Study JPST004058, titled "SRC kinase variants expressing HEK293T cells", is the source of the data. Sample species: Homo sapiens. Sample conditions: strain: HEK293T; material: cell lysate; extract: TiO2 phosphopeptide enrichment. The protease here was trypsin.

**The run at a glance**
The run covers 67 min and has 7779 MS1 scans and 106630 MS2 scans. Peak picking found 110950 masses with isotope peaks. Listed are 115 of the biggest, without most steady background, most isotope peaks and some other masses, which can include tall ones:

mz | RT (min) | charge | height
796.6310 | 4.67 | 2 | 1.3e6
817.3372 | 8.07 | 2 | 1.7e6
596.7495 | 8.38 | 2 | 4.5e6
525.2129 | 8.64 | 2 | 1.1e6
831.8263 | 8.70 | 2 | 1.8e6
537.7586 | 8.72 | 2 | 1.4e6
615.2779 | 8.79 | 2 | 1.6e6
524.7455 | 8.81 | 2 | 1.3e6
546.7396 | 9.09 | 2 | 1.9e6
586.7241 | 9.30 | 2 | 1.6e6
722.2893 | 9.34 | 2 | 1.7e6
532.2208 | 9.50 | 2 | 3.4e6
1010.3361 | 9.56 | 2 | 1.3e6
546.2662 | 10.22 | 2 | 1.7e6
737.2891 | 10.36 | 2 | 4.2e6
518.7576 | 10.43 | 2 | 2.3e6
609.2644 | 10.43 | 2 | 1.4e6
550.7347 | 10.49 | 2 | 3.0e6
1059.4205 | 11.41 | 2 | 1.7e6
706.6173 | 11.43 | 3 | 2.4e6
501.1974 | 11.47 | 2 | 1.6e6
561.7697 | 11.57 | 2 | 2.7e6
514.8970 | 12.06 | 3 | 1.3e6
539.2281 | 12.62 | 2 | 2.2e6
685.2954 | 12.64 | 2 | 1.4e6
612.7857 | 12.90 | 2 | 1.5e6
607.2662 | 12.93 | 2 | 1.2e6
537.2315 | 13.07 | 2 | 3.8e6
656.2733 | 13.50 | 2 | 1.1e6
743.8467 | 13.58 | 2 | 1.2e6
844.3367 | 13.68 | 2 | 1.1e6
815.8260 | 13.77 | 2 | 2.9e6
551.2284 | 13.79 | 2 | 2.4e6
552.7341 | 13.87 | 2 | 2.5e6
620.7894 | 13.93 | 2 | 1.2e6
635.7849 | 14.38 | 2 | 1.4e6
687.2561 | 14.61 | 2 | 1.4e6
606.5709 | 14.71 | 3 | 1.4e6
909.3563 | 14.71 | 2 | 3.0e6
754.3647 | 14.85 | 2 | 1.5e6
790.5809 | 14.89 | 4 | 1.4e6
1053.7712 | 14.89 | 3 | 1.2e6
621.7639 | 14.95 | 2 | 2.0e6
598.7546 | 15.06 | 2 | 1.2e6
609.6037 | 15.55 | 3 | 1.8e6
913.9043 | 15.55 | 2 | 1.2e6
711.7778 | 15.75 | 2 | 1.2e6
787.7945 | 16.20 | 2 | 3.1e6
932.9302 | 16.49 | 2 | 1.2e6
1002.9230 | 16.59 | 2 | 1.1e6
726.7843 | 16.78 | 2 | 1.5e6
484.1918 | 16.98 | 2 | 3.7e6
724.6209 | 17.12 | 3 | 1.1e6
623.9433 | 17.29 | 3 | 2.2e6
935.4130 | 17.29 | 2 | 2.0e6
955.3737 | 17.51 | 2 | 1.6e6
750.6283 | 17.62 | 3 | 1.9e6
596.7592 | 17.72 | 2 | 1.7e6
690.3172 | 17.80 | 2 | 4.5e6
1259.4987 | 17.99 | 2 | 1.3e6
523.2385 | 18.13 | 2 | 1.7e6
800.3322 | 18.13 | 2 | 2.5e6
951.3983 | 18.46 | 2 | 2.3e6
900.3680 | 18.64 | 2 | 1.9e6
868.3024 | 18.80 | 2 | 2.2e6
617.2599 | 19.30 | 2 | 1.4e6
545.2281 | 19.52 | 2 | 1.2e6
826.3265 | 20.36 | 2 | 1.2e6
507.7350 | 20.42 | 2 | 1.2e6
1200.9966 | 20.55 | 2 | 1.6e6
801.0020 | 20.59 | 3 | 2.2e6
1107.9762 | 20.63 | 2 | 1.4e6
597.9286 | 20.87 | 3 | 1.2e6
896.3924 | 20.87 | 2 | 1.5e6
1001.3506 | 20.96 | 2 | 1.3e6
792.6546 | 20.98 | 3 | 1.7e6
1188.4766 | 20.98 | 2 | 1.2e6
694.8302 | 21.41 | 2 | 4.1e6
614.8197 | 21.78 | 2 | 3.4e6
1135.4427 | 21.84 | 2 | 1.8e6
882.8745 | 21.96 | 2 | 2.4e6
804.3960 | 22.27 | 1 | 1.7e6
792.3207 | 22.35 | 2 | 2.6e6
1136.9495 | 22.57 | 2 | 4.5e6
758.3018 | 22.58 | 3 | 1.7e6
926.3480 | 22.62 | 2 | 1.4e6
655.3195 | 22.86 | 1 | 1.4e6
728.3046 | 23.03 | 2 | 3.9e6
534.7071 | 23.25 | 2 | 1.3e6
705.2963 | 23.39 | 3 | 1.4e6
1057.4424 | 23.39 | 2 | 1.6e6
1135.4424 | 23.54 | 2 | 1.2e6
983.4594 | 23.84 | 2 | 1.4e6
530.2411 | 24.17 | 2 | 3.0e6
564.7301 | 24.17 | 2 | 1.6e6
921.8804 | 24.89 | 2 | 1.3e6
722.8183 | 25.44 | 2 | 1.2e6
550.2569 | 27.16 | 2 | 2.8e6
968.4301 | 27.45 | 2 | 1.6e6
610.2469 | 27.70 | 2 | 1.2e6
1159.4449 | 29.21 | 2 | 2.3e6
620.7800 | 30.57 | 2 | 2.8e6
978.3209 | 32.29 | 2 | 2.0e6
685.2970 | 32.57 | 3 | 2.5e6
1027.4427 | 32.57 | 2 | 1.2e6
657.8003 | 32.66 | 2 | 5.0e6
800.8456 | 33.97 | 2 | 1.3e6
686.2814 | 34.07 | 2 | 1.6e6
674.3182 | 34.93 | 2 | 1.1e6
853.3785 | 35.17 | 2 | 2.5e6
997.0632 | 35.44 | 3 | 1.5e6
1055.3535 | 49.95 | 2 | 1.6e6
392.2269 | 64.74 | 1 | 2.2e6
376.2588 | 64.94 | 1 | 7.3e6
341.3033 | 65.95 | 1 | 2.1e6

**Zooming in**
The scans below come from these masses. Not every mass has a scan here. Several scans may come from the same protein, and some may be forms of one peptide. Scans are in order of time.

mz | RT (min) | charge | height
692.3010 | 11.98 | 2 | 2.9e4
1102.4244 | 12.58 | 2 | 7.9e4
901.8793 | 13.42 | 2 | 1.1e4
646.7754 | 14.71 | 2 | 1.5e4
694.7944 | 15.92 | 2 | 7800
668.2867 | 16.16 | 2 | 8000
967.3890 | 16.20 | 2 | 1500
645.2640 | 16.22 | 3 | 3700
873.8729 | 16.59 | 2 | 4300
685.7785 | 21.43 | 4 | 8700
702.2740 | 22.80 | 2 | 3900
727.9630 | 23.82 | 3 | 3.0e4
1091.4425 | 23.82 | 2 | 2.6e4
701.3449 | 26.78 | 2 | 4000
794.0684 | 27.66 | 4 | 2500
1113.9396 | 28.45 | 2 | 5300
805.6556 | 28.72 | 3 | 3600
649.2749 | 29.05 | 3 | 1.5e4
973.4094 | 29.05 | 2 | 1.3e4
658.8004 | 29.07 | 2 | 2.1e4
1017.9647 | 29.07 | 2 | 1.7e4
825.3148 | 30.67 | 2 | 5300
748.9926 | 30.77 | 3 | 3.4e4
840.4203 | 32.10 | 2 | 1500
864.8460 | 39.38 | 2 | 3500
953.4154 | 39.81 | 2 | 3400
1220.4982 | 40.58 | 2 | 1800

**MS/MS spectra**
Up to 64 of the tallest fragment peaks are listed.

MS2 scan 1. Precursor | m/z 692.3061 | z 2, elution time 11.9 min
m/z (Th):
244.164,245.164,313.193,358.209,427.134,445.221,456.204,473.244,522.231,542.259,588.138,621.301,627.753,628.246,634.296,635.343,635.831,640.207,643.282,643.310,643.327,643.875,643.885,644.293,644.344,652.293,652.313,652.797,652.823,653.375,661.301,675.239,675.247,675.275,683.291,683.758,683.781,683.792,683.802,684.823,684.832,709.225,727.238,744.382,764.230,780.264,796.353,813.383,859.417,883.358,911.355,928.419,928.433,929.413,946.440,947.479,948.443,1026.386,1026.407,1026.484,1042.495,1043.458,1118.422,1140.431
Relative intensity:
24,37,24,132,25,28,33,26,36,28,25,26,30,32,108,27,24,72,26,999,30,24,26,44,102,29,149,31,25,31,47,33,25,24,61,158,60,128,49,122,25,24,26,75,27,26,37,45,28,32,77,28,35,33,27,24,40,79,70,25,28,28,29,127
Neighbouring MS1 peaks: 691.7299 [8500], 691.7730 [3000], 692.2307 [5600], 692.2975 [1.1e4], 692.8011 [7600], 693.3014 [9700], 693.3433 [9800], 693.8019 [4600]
Match: RNSS(ph)DSAIDNPK (0.45); or RNS(ph)SDSAIDNPK (0.45)
Peak assignments, assuming the first:
p-H3PO4++: 643.310
y3: 358.209
b10: 1140.431
b9: 1026.386
b8: 911.355
y7: 744.382
b5: 640.207
y9: 1026.407
p-H2O++: 683.291
p-NH3++: 683.781
b8-H3PO4: 813.383
y9-H3PO4: 928.433
y4-NH3: 456.204
y8: 859.417
b9-H3PO4: 928.419
b7-H2O: 780.264
y4: 473.244
b6: 727.238
y2: 244.164
b6-H2O: 709.225

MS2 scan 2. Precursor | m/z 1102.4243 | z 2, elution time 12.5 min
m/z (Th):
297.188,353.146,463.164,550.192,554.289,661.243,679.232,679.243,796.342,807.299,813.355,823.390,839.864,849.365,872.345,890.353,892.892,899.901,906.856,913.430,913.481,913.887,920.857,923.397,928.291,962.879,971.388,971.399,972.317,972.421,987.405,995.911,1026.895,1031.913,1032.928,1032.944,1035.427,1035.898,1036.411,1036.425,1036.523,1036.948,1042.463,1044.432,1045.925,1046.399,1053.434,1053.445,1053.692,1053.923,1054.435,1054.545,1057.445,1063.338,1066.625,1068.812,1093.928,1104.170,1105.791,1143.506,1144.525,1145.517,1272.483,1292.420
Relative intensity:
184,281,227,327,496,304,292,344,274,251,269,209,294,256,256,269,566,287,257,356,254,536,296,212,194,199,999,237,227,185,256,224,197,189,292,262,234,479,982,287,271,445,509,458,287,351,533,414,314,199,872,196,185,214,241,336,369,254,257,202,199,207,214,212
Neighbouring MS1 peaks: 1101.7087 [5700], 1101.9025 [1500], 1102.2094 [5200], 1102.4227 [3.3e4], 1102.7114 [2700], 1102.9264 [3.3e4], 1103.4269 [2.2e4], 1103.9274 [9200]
Match: KPAQEETEETS(ph)SQESAEED (0.60); or KPAQEETEETSS(ph)QESAEED (0.35)
Peak assignments, assuming the first:
b17++: 971.388
p-H3PO4++: 1053.434
b9: 1042.463
b5: 554.289
b18++: 1035.898
p-NH3++: 1093.928
b8: 913.430
y6: 679.243
y5: 550.192
y6-H2O: 661.243
b16++: 906.856
y7: 807.299
y4: 463.164
b10: 1143.506
b17-NH3++: 962.879
b18-H2O++: 1026.895
b3: 297.188

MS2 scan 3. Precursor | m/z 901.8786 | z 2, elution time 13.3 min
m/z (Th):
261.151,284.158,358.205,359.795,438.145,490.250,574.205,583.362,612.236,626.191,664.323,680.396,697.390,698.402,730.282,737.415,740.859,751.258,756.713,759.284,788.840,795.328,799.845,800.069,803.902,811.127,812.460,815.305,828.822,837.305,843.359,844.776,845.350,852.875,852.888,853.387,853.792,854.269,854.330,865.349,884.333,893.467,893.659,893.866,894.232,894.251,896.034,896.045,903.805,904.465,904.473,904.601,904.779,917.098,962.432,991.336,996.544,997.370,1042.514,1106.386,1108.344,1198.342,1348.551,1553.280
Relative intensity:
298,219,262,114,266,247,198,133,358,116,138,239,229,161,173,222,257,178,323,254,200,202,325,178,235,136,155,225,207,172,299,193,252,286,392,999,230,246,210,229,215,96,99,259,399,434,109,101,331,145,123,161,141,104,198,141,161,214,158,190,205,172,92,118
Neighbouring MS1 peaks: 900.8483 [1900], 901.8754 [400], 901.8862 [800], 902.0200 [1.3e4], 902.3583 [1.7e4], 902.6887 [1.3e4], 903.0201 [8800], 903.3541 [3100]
Match: RNS(ph)S(ph)DSAIDNPKPNK (0.45); or RNS(ph)SDS(ph)AIDNPKPNK (0.30); or RNSS(ph)DS(ph)AIDNPKPNK (0.25)
Peak assignments, assuming the first:
p-H3PO4++: 852.888
y2: 261.151
b3: 438.145
y3: 358.205
y6: 697.390
y14-NH3++: 815.305
b14++: 828.822
y9: 996.544
b8: 991.336
y5: 583.362
y12-NH3: 1348.551

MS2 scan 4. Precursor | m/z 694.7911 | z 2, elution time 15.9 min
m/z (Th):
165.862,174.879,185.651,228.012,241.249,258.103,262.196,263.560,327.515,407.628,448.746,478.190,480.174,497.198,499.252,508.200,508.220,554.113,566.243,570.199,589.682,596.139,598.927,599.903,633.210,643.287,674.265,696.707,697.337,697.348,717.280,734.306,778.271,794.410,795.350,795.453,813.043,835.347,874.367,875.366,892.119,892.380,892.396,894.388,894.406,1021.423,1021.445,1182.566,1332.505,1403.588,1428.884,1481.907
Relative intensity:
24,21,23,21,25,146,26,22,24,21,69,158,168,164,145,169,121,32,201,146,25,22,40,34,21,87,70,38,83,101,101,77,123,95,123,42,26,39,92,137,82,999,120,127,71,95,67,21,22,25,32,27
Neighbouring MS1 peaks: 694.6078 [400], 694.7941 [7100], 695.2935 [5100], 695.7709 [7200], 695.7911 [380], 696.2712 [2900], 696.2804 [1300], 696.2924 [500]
Match: (pyro)-QQQEPTGEPS(ph)PK (0.90)
Peak assignments:
y8: 892.380
y10-H2O++: 566.243
b4-NH3: 480.174
b4: 497.198
y8-NH3: 875.366
y4: 508.220
y7-H3PO4: 697.348
y8-H3PO4: 794.410
y9: 1021.423
y8-H2O: 874.367
b7-H2O: 734.306

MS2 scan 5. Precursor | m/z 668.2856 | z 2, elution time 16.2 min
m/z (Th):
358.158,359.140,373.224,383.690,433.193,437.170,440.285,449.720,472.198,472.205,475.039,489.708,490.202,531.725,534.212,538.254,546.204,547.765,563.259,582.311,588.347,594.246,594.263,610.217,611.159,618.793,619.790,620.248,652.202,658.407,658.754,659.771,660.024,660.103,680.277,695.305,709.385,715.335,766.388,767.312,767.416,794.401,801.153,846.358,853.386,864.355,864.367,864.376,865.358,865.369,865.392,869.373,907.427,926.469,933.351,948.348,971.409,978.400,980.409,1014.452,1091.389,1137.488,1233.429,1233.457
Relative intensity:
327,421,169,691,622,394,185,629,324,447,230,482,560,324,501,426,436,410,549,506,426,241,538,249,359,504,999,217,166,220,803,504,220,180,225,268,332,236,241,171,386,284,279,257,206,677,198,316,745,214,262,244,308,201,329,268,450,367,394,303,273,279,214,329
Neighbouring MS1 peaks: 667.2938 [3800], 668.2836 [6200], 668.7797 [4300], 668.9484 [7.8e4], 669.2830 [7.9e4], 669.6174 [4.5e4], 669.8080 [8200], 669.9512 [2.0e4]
Match: LEDNPSSGS(ph)PPR (0.80); or LEDNPSS(ph)GSPPR (0.05)
Peak assignments, assuming the first:
y8-H3PO4++: 383.690
y6-H3PO4: 582.311
p-NH3++: 659.771
y9++: 489.708
b4: 472.205
y9: 978.400
b3: 358.158
y8-H2O: 846.358
b9-H3PO4: 869.373
y8-H3PO4: 766.388
y6: 680.277
y8 M+1: 865.369
y8: 864.367
y7: 767.312

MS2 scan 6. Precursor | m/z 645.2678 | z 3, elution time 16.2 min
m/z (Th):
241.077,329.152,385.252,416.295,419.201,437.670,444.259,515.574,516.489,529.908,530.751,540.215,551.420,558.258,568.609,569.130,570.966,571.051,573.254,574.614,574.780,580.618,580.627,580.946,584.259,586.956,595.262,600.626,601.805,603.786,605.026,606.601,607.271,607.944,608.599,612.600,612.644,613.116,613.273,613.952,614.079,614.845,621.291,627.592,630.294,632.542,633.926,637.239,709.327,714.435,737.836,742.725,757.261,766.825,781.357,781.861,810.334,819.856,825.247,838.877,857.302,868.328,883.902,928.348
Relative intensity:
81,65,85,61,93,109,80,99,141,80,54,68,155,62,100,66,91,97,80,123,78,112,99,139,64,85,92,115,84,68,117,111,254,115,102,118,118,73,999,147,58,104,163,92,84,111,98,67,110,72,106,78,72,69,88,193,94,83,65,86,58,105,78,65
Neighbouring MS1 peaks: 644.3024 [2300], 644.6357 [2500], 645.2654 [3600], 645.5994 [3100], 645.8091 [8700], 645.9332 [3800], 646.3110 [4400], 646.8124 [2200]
Match: Y(ph)ESGPDGGEEDGTGSLKR (0.85)
Peak assignments:
p-H3PO4+++: 612.600
y14++: 709.327
y15++: 737.836
y16++: 781.357
y11++: 574.780
b8-H2O: 825.247
y3: 416.295

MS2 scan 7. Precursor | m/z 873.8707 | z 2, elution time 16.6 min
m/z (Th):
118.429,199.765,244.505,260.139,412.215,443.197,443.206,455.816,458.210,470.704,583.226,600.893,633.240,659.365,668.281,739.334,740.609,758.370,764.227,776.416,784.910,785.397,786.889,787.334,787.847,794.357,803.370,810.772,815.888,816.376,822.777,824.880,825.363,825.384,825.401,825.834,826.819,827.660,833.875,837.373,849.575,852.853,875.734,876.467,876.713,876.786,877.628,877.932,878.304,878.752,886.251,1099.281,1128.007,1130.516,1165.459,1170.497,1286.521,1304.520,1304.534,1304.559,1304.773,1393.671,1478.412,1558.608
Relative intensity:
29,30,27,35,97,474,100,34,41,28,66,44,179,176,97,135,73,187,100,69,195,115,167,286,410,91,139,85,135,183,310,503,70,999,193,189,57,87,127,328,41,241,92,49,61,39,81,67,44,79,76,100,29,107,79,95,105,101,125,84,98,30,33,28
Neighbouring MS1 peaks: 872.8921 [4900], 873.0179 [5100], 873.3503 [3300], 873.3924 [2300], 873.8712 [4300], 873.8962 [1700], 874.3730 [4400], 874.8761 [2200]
Match: RGNDPLTS(ph)S(ph)PGRSSR (0.25); or RGNDPLTSS(ph)PGRS(ph)SR (0.10); or RGNDPLT(ph)SS(ph)PGRSSR (0.05); or RGNDPLTSS(ph)PGRSS(ph)R (0.05)
Peak assignments, assuming the first:
p-H3PO4++: 824.880
b4: 443.197
y6: 659.365
y11: 1304.534
y11-H2O: 1286.521

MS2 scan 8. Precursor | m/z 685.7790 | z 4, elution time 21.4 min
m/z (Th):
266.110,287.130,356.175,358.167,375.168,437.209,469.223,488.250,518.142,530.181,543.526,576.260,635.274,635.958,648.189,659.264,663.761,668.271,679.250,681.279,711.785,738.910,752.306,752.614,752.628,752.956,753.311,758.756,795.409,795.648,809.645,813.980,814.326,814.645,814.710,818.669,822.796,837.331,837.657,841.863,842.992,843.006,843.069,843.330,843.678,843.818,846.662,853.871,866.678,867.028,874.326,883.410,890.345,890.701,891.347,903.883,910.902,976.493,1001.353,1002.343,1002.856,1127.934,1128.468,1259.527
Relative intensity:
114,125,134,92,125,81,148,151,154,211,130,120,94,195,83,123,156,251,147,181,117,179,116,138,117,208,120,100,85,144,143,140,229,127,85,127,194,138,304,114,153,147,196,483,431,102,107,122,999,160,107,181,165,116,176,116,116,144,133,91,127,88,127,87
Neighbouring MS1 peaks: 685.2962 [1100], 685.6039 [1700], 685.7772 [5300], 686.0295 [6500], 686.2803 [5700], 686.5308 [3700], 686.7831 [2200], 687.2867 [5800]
Match: AAASGQPRPEMQC(cam)PAEHEEDMY(ph)R (0.90)
Peak assignments:
y21+++: 866.678
y7++: 530.181
y12++: 822.796
p-H2O++++: 681.279
y22+++: 890.345
y20+++: 843.006
y19+++: 813.980
y15++: 1001.353
y17+++: 752.306
y11++: 758.756
b5: 358.167
y17++: 1127.934

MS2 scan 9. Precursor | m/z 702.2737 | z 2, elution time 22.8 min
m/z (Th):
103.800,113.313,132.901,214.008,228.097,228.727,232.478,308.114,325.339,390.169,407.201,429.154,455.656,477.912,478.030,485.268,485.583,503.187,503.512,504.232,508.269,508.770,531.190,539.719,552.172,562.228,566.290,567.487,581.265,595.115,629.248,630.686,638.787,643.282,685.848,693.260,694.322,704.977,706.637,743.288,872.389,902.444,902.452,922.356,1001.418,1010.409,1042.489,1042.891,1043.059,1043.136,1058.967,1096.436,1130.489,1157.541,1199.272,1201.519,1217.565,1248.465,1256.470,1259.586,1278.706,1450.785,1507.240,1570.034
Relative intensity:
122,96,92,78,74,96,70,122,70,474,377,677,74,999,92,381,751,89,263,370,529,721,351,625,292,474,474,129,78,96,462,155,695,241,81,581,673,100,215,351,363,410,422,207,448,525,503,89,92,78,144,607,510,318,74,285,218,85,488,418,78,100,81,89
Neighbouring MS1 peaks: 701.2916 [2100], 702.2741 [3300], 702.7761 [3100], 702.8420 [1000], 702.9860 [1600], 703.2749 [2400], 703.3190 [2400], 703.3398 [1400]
Match: FC(cam)SSSC(cam)ITAY(ph)K (0.90)
Peak assignments:
y9-H2O++: 539.719
y9: 1096.436
p-H2O++: 693.260
y10: 1256.470
y4: 562.228
y7: 922.356

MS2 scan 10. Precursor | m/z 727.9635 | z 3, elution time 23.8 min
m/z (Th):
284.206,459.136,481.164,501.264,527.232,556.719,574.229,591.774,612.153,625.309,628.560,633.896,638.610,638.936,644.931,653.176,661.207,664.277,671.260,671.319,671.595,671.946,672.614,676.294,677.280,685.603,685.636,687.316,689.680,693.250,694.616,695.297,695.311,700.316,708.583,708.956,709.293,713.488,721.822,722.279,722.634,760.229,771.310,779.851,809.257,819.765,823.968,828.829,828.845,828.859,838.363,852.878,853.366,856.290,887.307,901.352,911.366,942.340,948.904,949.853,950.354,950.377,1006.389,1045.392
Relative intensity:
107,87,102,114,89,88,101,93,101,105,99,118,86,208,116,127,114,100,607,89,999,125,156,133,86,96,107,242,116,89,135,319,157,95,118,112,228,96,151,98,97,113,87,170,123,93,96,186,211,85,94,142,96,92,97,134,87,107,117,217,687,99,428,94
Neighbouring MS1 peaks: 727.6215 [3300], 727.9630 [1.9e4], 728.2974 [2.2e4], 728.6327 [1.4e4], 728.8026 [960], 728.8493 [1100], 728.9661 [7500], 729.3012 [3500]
Match: GLLY(ph)DS(ph)DEEDEERPARK (0.90)
Peak assignments:
y15+++ M+1: 671.595
y15+++: 671.260
y15++: 1006.389
p-H3PO4+++: 695.297
y11++: 687.316
y16+++ M+1: 709.293
y14++: 949.853
y12-H3PO4++: 721.822
b6: 809.257
y16+++: 708.956
p-NH3+++: 722.279
b13++: 856.290
b4: 527.232

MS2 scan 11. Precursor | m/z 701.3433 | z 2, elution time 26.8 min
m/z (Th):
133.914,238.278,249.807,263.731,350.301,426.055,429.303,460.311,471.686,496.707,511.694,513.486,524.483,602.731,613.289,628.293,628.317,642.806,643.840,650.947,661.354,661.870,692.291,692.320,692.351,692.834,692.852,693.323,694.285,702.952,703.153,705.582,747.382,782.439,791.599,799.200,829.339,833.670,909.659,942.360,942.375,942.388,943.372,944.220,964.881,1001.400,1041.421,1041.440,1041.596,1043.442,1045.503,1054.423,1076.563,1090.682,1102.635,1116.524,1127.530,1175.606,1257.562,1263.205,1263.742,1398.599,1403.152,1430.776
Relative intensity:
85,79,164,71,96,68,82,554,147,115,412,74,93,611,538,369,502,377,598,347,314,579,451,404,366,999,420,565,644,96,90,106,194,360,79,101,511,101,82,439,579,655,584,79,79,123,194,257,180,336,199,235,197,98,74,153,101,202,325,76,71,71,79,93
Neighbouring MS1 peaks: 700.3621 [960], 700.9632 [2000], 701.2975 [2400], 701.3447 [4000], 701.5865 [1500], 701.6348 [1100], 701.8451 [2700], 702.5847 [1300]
Match: REAIY(ph)NDVLTK (0.98)
Peak assignments:
p-NH3++: 692.834
b7 M+1: 943.372
b7: 942.375
y4: 460.311
b10++: 628.293
b8: 1041.440
y8: 1045.503
y9: 1116.524
b7++: 471.686

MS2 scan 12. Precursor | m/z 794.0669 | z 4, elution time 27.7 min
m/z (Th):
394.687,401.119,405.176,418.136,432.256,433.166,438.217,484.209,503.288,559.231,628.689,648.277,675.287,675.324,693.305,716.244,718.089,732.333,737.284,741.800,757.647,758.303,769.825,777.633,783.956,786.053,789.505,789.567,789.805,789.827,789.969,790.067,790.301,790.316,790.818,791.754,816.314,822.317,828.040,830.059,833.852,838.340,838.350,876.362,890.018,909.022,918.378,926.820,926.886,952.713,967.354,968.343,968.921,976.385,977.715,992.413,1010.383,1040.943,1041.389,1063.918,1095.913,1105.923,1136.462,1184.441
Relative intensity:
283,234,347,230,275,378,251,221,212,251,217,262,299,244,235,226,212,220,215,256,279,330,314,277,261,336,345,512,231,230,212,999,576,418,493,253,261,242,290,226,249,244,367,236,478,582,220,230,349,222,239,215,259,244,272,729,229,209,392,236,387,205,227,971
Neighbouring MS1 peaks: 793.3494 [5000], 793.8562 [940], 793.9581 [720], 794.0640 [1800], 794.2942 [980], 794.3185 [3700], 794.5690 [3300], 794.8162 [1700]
Match: QTGYGWIC(cam)QEC(cam)DS(ph)SSSKEDENEAERK (0.30); or QTGYGWIC(cam)QEC(cam)DSS(ph)SSKEDENEAERK (0.25); or QTGYGWIC(cam)QEC(cam)DSSS(ph)SKEDENEAERK (0.20); or QTGYGWIC(cam)QEC(cam)DSSSS(ph)KEDENEAERK (0.15)
Peak assignments, assuming the first:
y19++: 1184.441
y19+++ M+1: 790.301
p-H2O++++: 789.567
y18-NH3++: 1095.913
b4-NH3: 433.166
y16-H3PO4++: 926.886
b6-H2O: 675.287
y3: 432.256
y7++: 438.217
y14+++: 559.231
y14++: 838.340
y16-NH3++: 967.354
b6: 693.305
p-NH3++++: 789.805
y4: 503.288
y19+++: 789.969

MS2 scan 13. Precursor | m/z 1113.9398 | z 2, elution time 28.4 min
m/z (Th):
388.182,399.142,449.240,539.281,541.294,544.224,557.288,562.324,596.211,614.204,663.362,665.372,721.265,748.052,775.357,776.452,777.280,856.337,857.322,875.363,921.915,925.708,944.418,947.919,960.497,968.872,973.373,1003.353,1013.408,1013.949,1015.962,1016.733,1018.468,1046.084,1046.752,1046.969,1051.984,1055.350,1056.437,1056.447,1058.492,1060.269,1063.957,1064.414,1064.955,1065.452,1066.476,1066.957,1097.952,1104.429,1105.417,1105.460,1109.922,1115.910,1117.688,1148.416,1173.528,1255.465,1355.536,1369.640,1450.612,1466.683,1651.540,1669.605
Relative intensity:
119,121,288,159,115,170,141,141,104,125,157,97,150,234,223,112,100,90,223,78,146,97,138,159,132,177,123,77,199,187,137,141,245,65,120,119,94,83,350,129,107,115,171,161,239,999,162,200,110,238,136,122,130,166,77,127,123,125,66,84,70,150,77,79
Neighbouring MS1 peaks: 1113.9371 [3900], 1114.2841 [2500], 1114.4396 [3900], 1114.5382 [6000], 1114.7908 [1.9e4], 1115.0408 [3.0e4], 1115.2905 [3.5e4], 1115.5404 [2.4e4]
Match: NS(ph)ADDEELTNDS(ph)LTLSQSK (0.45); or NSADDEELT(ph)NDS(ph)LTLSQSK (0.40)
Peak assignments, assuming the first:
y4: 449.240
p-H3PO4++: 1064.955
y6: 663.362
y5: 562.324
p-NH3++: 1105.417
y9-H3PO4: 960.497
b6-H3PO4: 614.204
y7: 776.452
y9: 1058.492
b8-H3PO4: 856.337
y12-NH3: 1369.640
b9: 1055.350

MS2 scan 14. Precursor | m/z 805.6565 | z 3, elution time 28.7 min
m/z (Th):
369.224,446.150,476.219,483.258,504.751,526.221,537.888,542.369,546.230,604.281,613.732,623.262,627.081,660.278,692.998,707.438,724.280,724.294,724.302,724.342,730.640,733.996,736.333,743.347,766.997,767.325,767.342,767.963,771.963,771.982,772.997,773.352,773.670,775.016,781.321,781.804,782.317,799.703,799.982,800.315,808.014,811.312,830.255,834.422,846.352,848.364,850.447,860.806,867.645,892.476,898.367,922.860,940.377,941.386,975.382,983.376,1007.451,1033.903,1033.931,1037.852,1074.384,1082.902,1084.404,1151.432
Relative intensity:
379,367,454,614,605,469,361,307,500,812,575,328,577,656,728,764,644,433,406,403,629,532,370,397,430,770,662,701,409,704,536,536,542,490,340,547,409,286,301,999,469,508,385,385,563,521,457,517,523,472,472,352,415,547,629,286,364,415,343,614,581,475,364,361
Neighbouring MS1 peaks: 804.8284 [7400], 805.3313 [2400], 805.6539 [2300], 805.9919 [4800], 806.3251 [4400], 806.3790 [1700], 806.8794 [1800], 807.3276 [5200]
Match: LHDFLAHSSEES(ph)EETSS(ph)PPR (0.40); or LHDFLAHSSEESEET(ph)SS(ph)PPR (0.10); or LHDFLAHSS(ph)EESEETSS(ph)PPR (0.10); or LHDFLAHSSEES(ph)EETS(ph)SPPR (0.05)
Peak assignments, assuming the first:
y19+++: 767.963
b9++: 504.751
y18-NH3++: 1074.384
b13++: 781.804
p-H3PO4+++: 772.997
y18++: 1082.902
b16++: 940.377
y6: 724.302
b7: 834.422
y3: 369.224
y19++: 1151.432
y18-H3PO4++: 1033.931
y5: 623.262
p-NH3+++: 799.982

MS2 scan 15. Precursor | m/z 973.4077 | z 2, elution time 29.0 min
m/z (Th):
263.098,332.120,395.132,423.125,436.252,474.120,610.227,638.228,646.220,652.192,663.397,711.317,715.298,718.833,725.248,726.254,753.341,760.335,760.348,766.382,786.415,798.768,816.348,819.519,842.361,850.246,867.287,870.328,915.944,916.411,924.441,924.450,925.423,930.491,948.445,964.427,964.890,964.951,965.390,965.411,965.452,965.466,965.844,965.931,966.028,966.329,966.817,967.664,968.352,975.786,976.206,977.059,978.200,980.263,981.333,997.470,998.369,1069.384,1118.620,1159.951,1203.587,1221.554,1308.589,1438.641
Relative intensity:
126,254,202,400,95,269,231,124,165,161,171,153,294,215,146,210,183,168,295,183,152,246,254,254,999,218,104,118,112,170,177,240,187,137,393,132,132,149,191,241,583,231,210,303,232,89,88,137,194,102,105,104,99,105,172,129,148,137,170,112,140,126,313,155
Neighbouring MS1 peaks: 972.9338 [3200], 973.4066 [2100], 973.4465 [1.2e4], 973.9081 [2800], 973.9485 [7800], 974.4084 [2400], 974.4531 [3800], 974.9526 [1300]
Match: DFC(cam)SQSC(cam)LSTY(ph)ELKK (0.90)
Peak assignments:
y13++: 842.361
y7: 948.445
y10: 1308.589
a5: 610.227
y11++: 718.833
a3: 395.132
p-NH3++ M+1: 965.390
y12-H2O++: 753.341
b8-NH3: 981.333
b8: 998.369
b6: 725.248
p-NH3++: 964.890
b2: 263.098
y9: 1221.554
b5: 638.228
b7-H2O: 867.287

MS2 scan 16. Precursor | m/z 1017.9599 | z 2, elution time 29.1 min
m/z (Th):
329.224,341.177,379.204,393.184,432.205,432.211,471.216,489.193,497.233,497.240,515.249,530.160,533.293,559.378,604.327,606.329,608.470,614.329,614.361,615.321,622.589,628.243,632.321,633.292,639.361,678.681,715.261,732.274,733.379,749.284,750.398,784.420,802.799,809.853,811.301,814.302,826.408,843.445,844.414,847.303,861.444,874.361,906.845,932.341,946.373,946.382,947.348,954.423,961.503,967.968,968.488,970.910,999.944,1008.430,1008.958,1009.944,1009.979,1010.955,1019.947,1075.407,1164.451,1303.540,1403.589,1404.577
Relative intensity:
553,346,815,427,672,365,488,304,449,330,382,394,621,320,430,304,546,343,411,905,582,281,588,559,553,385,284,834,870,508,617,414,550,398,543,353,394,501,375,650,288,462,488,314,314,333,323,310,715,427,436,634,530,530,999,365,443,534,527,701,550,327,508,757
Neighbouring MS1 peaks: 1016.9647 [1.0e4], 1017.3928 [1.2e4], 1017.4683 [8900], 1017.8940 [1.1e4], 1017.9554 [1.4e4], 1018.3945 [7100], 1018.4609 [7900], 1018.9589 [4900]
Match: ASTVSSVTQVEVDENAY(ph)R (0.90)
Peak assignments:
p-H2O++: 1008.958
b8: 733.379
y5: 732.274
y8: 1075.407
y6: 847.303
b7: 632.321
y11: 1403.589
b6-H2O: 515.249
b9-NH3: 844.414
b4-H2O: 341.177
b7-H2O: 614.329
y7: 946.373
y3: 489.193
b9: 861.444
y5-NH3: 715.261

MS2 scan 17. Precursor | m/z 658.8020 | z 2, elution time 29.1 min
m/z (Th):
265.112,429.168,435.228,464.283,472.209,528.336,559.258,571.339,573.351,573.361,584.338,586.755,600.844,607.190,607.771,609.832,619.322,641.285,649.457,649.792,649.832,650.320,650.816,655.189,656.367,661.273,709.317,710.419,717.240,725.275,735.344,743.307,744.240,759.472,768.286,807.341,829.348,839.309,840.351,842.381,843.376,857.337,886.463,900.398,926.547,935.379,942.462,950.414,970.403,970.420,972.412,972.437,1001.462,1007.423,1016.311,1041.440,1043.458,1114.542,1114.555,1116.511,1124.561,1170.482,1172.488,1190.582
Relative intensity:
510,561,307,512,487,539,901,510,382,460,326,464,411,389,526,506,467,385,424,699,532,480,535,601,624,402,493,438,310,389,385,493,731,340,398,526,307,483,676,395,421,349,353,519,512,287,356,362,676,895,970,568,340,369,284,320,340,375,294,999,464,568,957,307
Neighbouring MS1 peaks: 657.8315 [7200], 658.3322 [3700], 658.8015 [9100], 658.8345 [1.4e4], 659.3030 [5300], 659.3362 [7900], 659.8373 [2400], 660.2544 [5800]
Match: AEYY(ph)HLLAEK (0.80); or AEY(ph)YHLLAEK (0.15)
Peak assignments, assuming the first:
y8: 1116.511
b5: 744.240
p-H2O++: 649.792
b7: 970.403
b9: 1170.482
b6++: 429.168
b6-H2O: 839.309
y5: 573.361
y6: 710.419
b4: 607.190
b6: 857.337
b8: 1041.440

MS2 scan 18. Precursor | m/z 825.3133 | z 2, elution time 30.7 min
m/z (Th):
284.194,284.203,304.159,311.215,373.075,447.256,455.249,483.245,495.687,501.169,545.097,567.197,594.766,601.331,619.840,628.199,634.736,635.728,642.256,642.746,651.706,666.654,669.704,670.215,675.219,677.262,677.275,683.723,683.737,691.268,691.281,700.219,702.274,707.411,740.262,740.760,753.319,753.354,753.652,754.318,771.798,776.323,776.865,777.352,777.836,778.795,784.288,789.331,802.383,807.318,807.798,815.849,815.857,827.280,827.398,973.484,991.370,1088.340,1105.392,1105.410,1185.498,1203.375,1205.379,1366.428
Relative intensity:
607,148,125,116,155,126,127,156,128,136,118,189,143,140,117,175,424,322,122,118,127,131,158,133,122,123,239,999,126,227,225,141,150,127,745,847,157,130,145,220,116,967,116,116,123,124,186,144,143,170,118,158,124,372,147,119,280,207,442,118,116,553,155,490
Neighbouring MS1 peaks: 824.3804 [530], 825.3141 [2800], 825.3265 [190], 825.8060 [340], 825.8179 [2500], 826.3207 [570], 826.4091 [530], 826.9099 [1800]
Match: GLLYDS(ph)DEEDEER (0.99)
Peak assignments:
y10++: 683.723
p-H3PO4++: 776.323
y11++ M+1: 740.760
y11++: 740.262
b3: 284.194
y9: 1203.375
y10: 1366.428
y9-H3PO4: 1105.392
y10-H3PO4++: 634.736
y5: 677.275
y11-H3PO4++: 691.268
y8: 1088.340
y8-H3PO4++: 495.687
b4: 447.256
y2: 304.159
y10-NH3++: 675.219

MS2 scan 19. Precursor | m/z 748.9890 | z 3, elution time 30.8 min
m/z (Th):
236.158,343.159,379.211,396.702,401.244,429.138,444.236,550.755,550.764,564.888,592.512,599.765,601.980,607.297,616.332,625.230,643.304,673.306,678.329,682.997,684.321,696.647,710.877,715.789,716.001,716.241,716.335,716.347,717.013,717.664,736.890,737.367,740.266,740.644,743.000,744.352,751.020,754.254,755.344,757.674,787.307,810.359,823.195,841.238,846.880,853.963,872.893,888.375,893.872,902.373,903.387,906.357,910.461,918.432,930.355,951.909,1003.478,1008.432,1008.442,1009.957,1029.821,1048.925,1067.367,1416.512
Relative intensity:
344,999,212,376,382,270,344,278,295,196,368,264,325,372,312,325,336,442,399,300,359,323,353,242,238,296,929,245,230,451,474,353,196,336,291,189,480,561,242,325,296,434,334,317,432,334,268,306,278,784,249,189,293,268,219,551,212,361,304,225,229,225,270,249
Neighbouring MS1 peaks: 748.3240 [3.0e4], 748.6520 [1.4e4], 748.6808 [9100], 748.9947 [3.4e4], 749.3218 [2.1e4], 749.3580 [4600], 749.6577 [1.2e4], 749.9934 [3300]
Match: DNLVSS(ph)IHTDDS(ph)LEVERR (0.30); or DNLVS(ph)SIHTDDS(ph)LEVERR (0.15)
Peak assignments, assuming the first:
b3: 343.159
p-H3PO4+++: 716.335
y14++: 902.373
y15++: 951.909
y16++: 1008.442
y9-H3PO4++: 550.764
p-H2O+++: 743.000
y14-NH3++: 893.872
y9++: 599.765

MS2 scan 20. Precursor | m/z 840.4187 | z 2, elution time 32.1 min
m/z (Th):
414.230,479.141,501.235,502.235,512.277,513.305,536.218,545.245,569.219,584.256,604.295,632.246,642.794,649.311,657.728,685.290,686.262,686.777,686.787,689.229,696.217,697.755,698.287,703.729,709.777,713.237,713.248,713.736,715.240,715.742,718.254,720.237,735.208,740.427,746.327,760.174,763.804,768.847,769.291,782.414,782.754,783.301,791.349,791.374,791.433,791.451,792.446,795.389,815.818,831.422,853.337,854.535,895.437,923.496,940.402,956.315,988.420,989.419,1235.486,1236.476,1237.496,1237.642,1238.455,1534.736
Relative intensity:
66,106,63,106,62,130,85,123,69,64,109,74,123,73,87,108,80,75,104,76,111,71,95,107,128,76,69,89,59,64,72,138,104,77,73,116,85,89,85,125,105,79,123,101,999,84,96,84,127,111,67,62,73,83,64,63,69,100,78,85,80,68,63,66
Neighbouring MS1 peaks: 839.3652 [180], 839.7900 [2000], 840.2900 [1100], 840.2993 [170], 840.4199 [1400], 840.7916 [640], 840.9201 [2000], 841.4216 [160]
Match: LREVIEIEDAS(ph)PTK (0.80); or LREVIEIEDASPT(ph)K (0.05)
Peak assignments, assuming the first:
p-H3PO4++: 791.433
p-H2O++: 831.422
y6: 698.287
b6: 740.427
b11-H3PO4: 1237.642
y4-H3PO4: 414.230
y8: 940.402

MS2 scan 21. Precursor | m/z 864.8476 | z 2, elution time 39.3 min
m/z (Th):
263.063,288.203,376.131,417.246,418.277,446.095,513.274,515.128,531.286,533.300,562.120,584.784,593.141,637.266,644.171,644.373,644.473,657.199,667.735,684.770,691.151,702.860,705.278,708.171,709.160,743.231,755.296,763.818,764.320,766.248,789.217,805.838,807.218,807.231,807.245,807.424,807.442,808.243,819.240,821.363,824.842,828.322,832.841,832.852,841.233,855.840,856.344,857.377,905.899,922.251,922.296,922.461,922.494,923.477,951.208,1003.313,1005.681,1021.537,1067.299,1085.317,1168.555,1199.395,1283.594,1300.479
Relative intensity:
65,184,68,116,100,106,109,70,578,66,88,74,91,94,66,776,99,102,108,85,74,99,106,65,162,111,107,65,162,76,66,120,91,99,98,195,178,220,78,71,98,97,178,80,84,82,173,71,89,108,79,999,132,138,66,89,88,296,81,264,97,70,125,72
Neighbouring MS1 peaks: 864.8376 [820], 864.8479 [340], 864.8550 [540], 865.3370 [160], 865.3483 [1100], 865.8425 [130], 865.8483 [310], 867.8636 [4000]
Match: SDY(ph)DM(ox)VDYLNELR (0.98)
Peak assignments:
y7: 922.461
y5: 644.373
y4: 531.286
y8: 1021.537
b8: 1085.317
y2: 288.203
y6: 807.442
p-CH4SO++: 832.841
p-NH3++: 856.344
y10: 1283.594
y3: 417.246
b6-CH4SO: 743.231
y4-H2O: 513.274
b7: 922.251
y11-NH3++: 755.296
b3: 446.095
b6: 807.231
y9: 1168.555
p-H2O++: 855.840
b8-H2O: 1067.299
y9++: 584.784
b6-H2O: 789.217
y11++: 763.818
b5: 708.171

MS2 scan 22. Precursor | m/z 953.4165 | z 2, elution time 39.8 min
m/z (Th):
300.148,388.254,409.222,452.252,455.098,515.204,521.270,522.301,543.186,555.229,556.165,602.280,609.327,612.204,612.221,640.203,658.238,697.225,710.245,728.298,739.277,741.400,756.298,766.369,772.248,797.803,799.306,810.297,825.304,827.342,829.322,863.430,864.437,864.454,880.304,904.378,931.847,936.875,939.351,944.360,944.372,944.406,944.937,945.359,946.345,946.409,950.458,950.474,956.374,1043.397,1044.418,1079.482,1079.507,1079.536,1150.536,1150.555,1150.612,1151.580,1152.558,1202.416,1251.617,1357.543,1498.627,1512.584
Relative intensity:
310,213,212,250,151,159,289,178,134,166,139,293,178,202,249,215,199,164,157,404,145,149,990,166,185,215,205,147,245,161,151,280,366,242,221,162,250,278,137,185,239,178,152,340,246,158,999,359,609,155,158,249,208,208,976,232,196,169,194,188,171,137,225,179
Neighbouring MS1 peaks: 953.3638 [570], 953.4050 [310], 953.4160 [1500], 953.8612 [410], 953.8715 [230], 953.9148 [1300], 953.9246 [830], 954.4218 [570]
Match: ALY(ph)DNVAESPDELSFR (0.99)
Peak assignments:
y8: 950.458
b6: 756.298
y10: 1150.536
b8: 956.374
a6: 728.298
y7: 863.430
b5-NH3: 640.203
y3: 409.222
y9: 1079.507
y4: 522.301
p-H2O++: 944.406
y6: 766.369
b7: 827.342
b9: 1043.397
b7-NH3: 810.297
b6-NH3: 739.277
b8-NH3: 939.351
b4: 543.186

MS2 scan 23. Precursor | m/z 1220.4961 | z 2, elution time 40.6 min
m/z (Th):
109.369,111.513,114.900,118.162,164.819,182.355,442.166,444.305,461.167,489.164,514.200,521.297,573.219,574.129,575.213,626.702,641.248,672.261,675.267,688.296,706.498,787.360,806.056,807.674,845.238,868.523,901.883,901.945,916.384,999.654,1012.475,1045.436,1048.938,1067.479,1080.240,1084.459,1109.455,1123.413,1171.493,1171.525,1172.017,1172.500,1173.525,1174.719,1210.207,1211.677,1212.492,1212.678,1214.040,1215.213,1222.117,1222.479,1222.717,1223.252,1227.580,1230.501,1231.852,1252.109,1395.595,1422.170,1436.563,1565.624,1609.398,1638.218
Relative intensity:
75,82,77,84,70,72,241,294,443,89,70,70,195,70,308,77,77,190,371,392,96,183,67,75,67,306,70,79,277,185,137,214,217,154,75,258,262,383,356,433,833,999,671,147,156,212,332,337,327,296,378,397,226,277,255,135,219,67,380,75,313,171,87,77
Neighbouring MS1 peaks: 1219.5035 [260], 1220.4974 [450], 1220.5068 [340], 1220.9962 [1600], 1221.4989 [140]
Match: WC(cam)NVQSTQDEFEELTMS(ph)QK (0.90)
Peak assignments:
b3: 461.167
b5: 688.296
b11: 1395.595
p-H3PO4++: 1171.493
y11: 1436.563
y7: 916.384
y3: 442.166
y8: 1045.436
y4: 573.219
y6: 787.360
b10-H2O: 1230.501

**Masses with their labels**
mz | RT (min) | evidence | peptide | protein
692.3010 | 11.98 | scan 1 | RNSS(ph)DSAIDNPK (site uncertain) | ATRX
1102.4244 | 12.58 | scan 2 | KPAQEETEETS(ph)SQESAEED (site uncertain) | HMGA2
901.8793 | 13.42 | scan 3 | RNS(ph)S(ph)DSAIDNPKPNK (site uncertain) | ATRX
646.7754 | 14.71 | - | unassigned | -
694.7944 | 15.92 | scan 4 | (pyro)-QQQEPTGEPS(ph)PK | HMGA2
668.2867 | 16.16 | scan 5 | LEDNPSSGS(ph)PPR (site uncertain) | CTDSPL2
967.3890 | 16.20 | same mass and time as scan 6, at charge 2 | Y(ph)ESGPDGGEEDGTGSLKR | KLC1
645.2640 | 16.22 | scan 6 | Y(ph)ESGPDGGEEDGTGSLKR | KLC1
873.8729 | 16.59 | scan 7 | RGNDPLTS(ph)S(ph)PGRSSR (only a guess) | MCM2, if the peptide is right
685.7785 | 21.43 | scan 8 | AAASGQPRPEMQC(cam)PAEHEEDMY(ph)R | OTULIN
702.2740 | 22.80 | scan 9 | FC(cam)SSSC(cam)ITAY(ph)K | ZMYM4
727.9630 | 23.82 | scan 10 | GLLY(ph)DS(ph)DEEDEERPARK | MCM2
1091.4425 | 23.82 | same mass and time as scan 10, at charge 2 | GLLY(ph)DS(ph)DEEDEERPARK | MCM2
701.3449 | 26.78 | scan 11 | REAIY(ph)NDVLTK | ATRX
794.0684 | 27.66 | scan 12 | QTGYGWIC(cam)QEC(cam)DS(ph)SSSKEDENEAERK (site uncertain) | PHF14
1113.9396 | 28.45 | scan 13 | NS(ph)ADDEELTNDS(ph)LTLSQSK (site uncertain) | PHF14
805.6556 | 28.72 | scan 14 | LHDFLAHSSEES(ph)EETSS(ph)PPR (only a guess) | ATRX, if the peptide is right
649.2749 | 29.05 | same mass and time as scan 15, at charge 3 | DFC(cam)SQSC(cam)LSTY(ph)ELKK | ZMYM4
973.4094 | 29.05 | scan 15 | DFC(cam)SQSC(cam)LSTY(ph)ELKK | ZMYM4
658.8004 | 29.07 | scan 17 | AEYY(ph)HLLAEK (site uncertain) | EP300
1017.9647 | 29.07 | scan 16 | ASTVSSVTQVEVDENAY(ph)R | NET1
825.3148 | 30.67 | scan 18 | GLLYDS(ph)DEEDEER | MCM2
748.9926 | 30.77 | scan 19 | DNLVSS(ph)IHTDDS(ph)LEVERR (only a guess) | ZMYM4, if the peptide is right
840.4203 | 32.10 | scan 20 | LREVIEIEDAS(ph)PTK (site uncertain) | ATRX
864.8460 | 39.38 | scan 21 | SDY(ph)DM(ox)VDYLNELR | KPNB1
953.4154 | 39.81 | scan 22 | ALY(ph)DNVAESPDELSFR | BCAR1
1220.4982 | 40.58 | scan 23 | WC(cam)NVQSTQDEFEELTMS(ph)QK | DCK

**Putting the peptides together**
- Scans 1, 3, 11 and 20: 4 peptides of Transcriptional regulator ATRX (ATRX, P46100). These scans cover residues 701-715, 1517-1530 and 2387-2397 of its 2492 residues. Scan 14 may belong here too.
- Scans 2 and 4: 2 peptides of High mobility group protein HMGI-C (HMGA2, P52926). These scans cover residues 35-46 and 91-109 of its 109 residues.
- Scans 9 and 15: 2 peptides of Zinc finger MYM-type protein 4 (ZMYM4, Q5VZL5). These scans cover residues 415-429 and 512-522 of its 1548 residues. Scan 19 may belong here too.
- Scans 10 and 18: 2 peptides of DNA replication licensing factor MCM2 (MCM2, P49736). These scans cover residues 134-150 of its 904 residues. Scan 7 may belong here too.
- Scans 12 and 13: 2 peptides of PHD finger protein 14 (PHF14, O94880). These scans cover residues 279-297 and 908-933 of its 948 residues.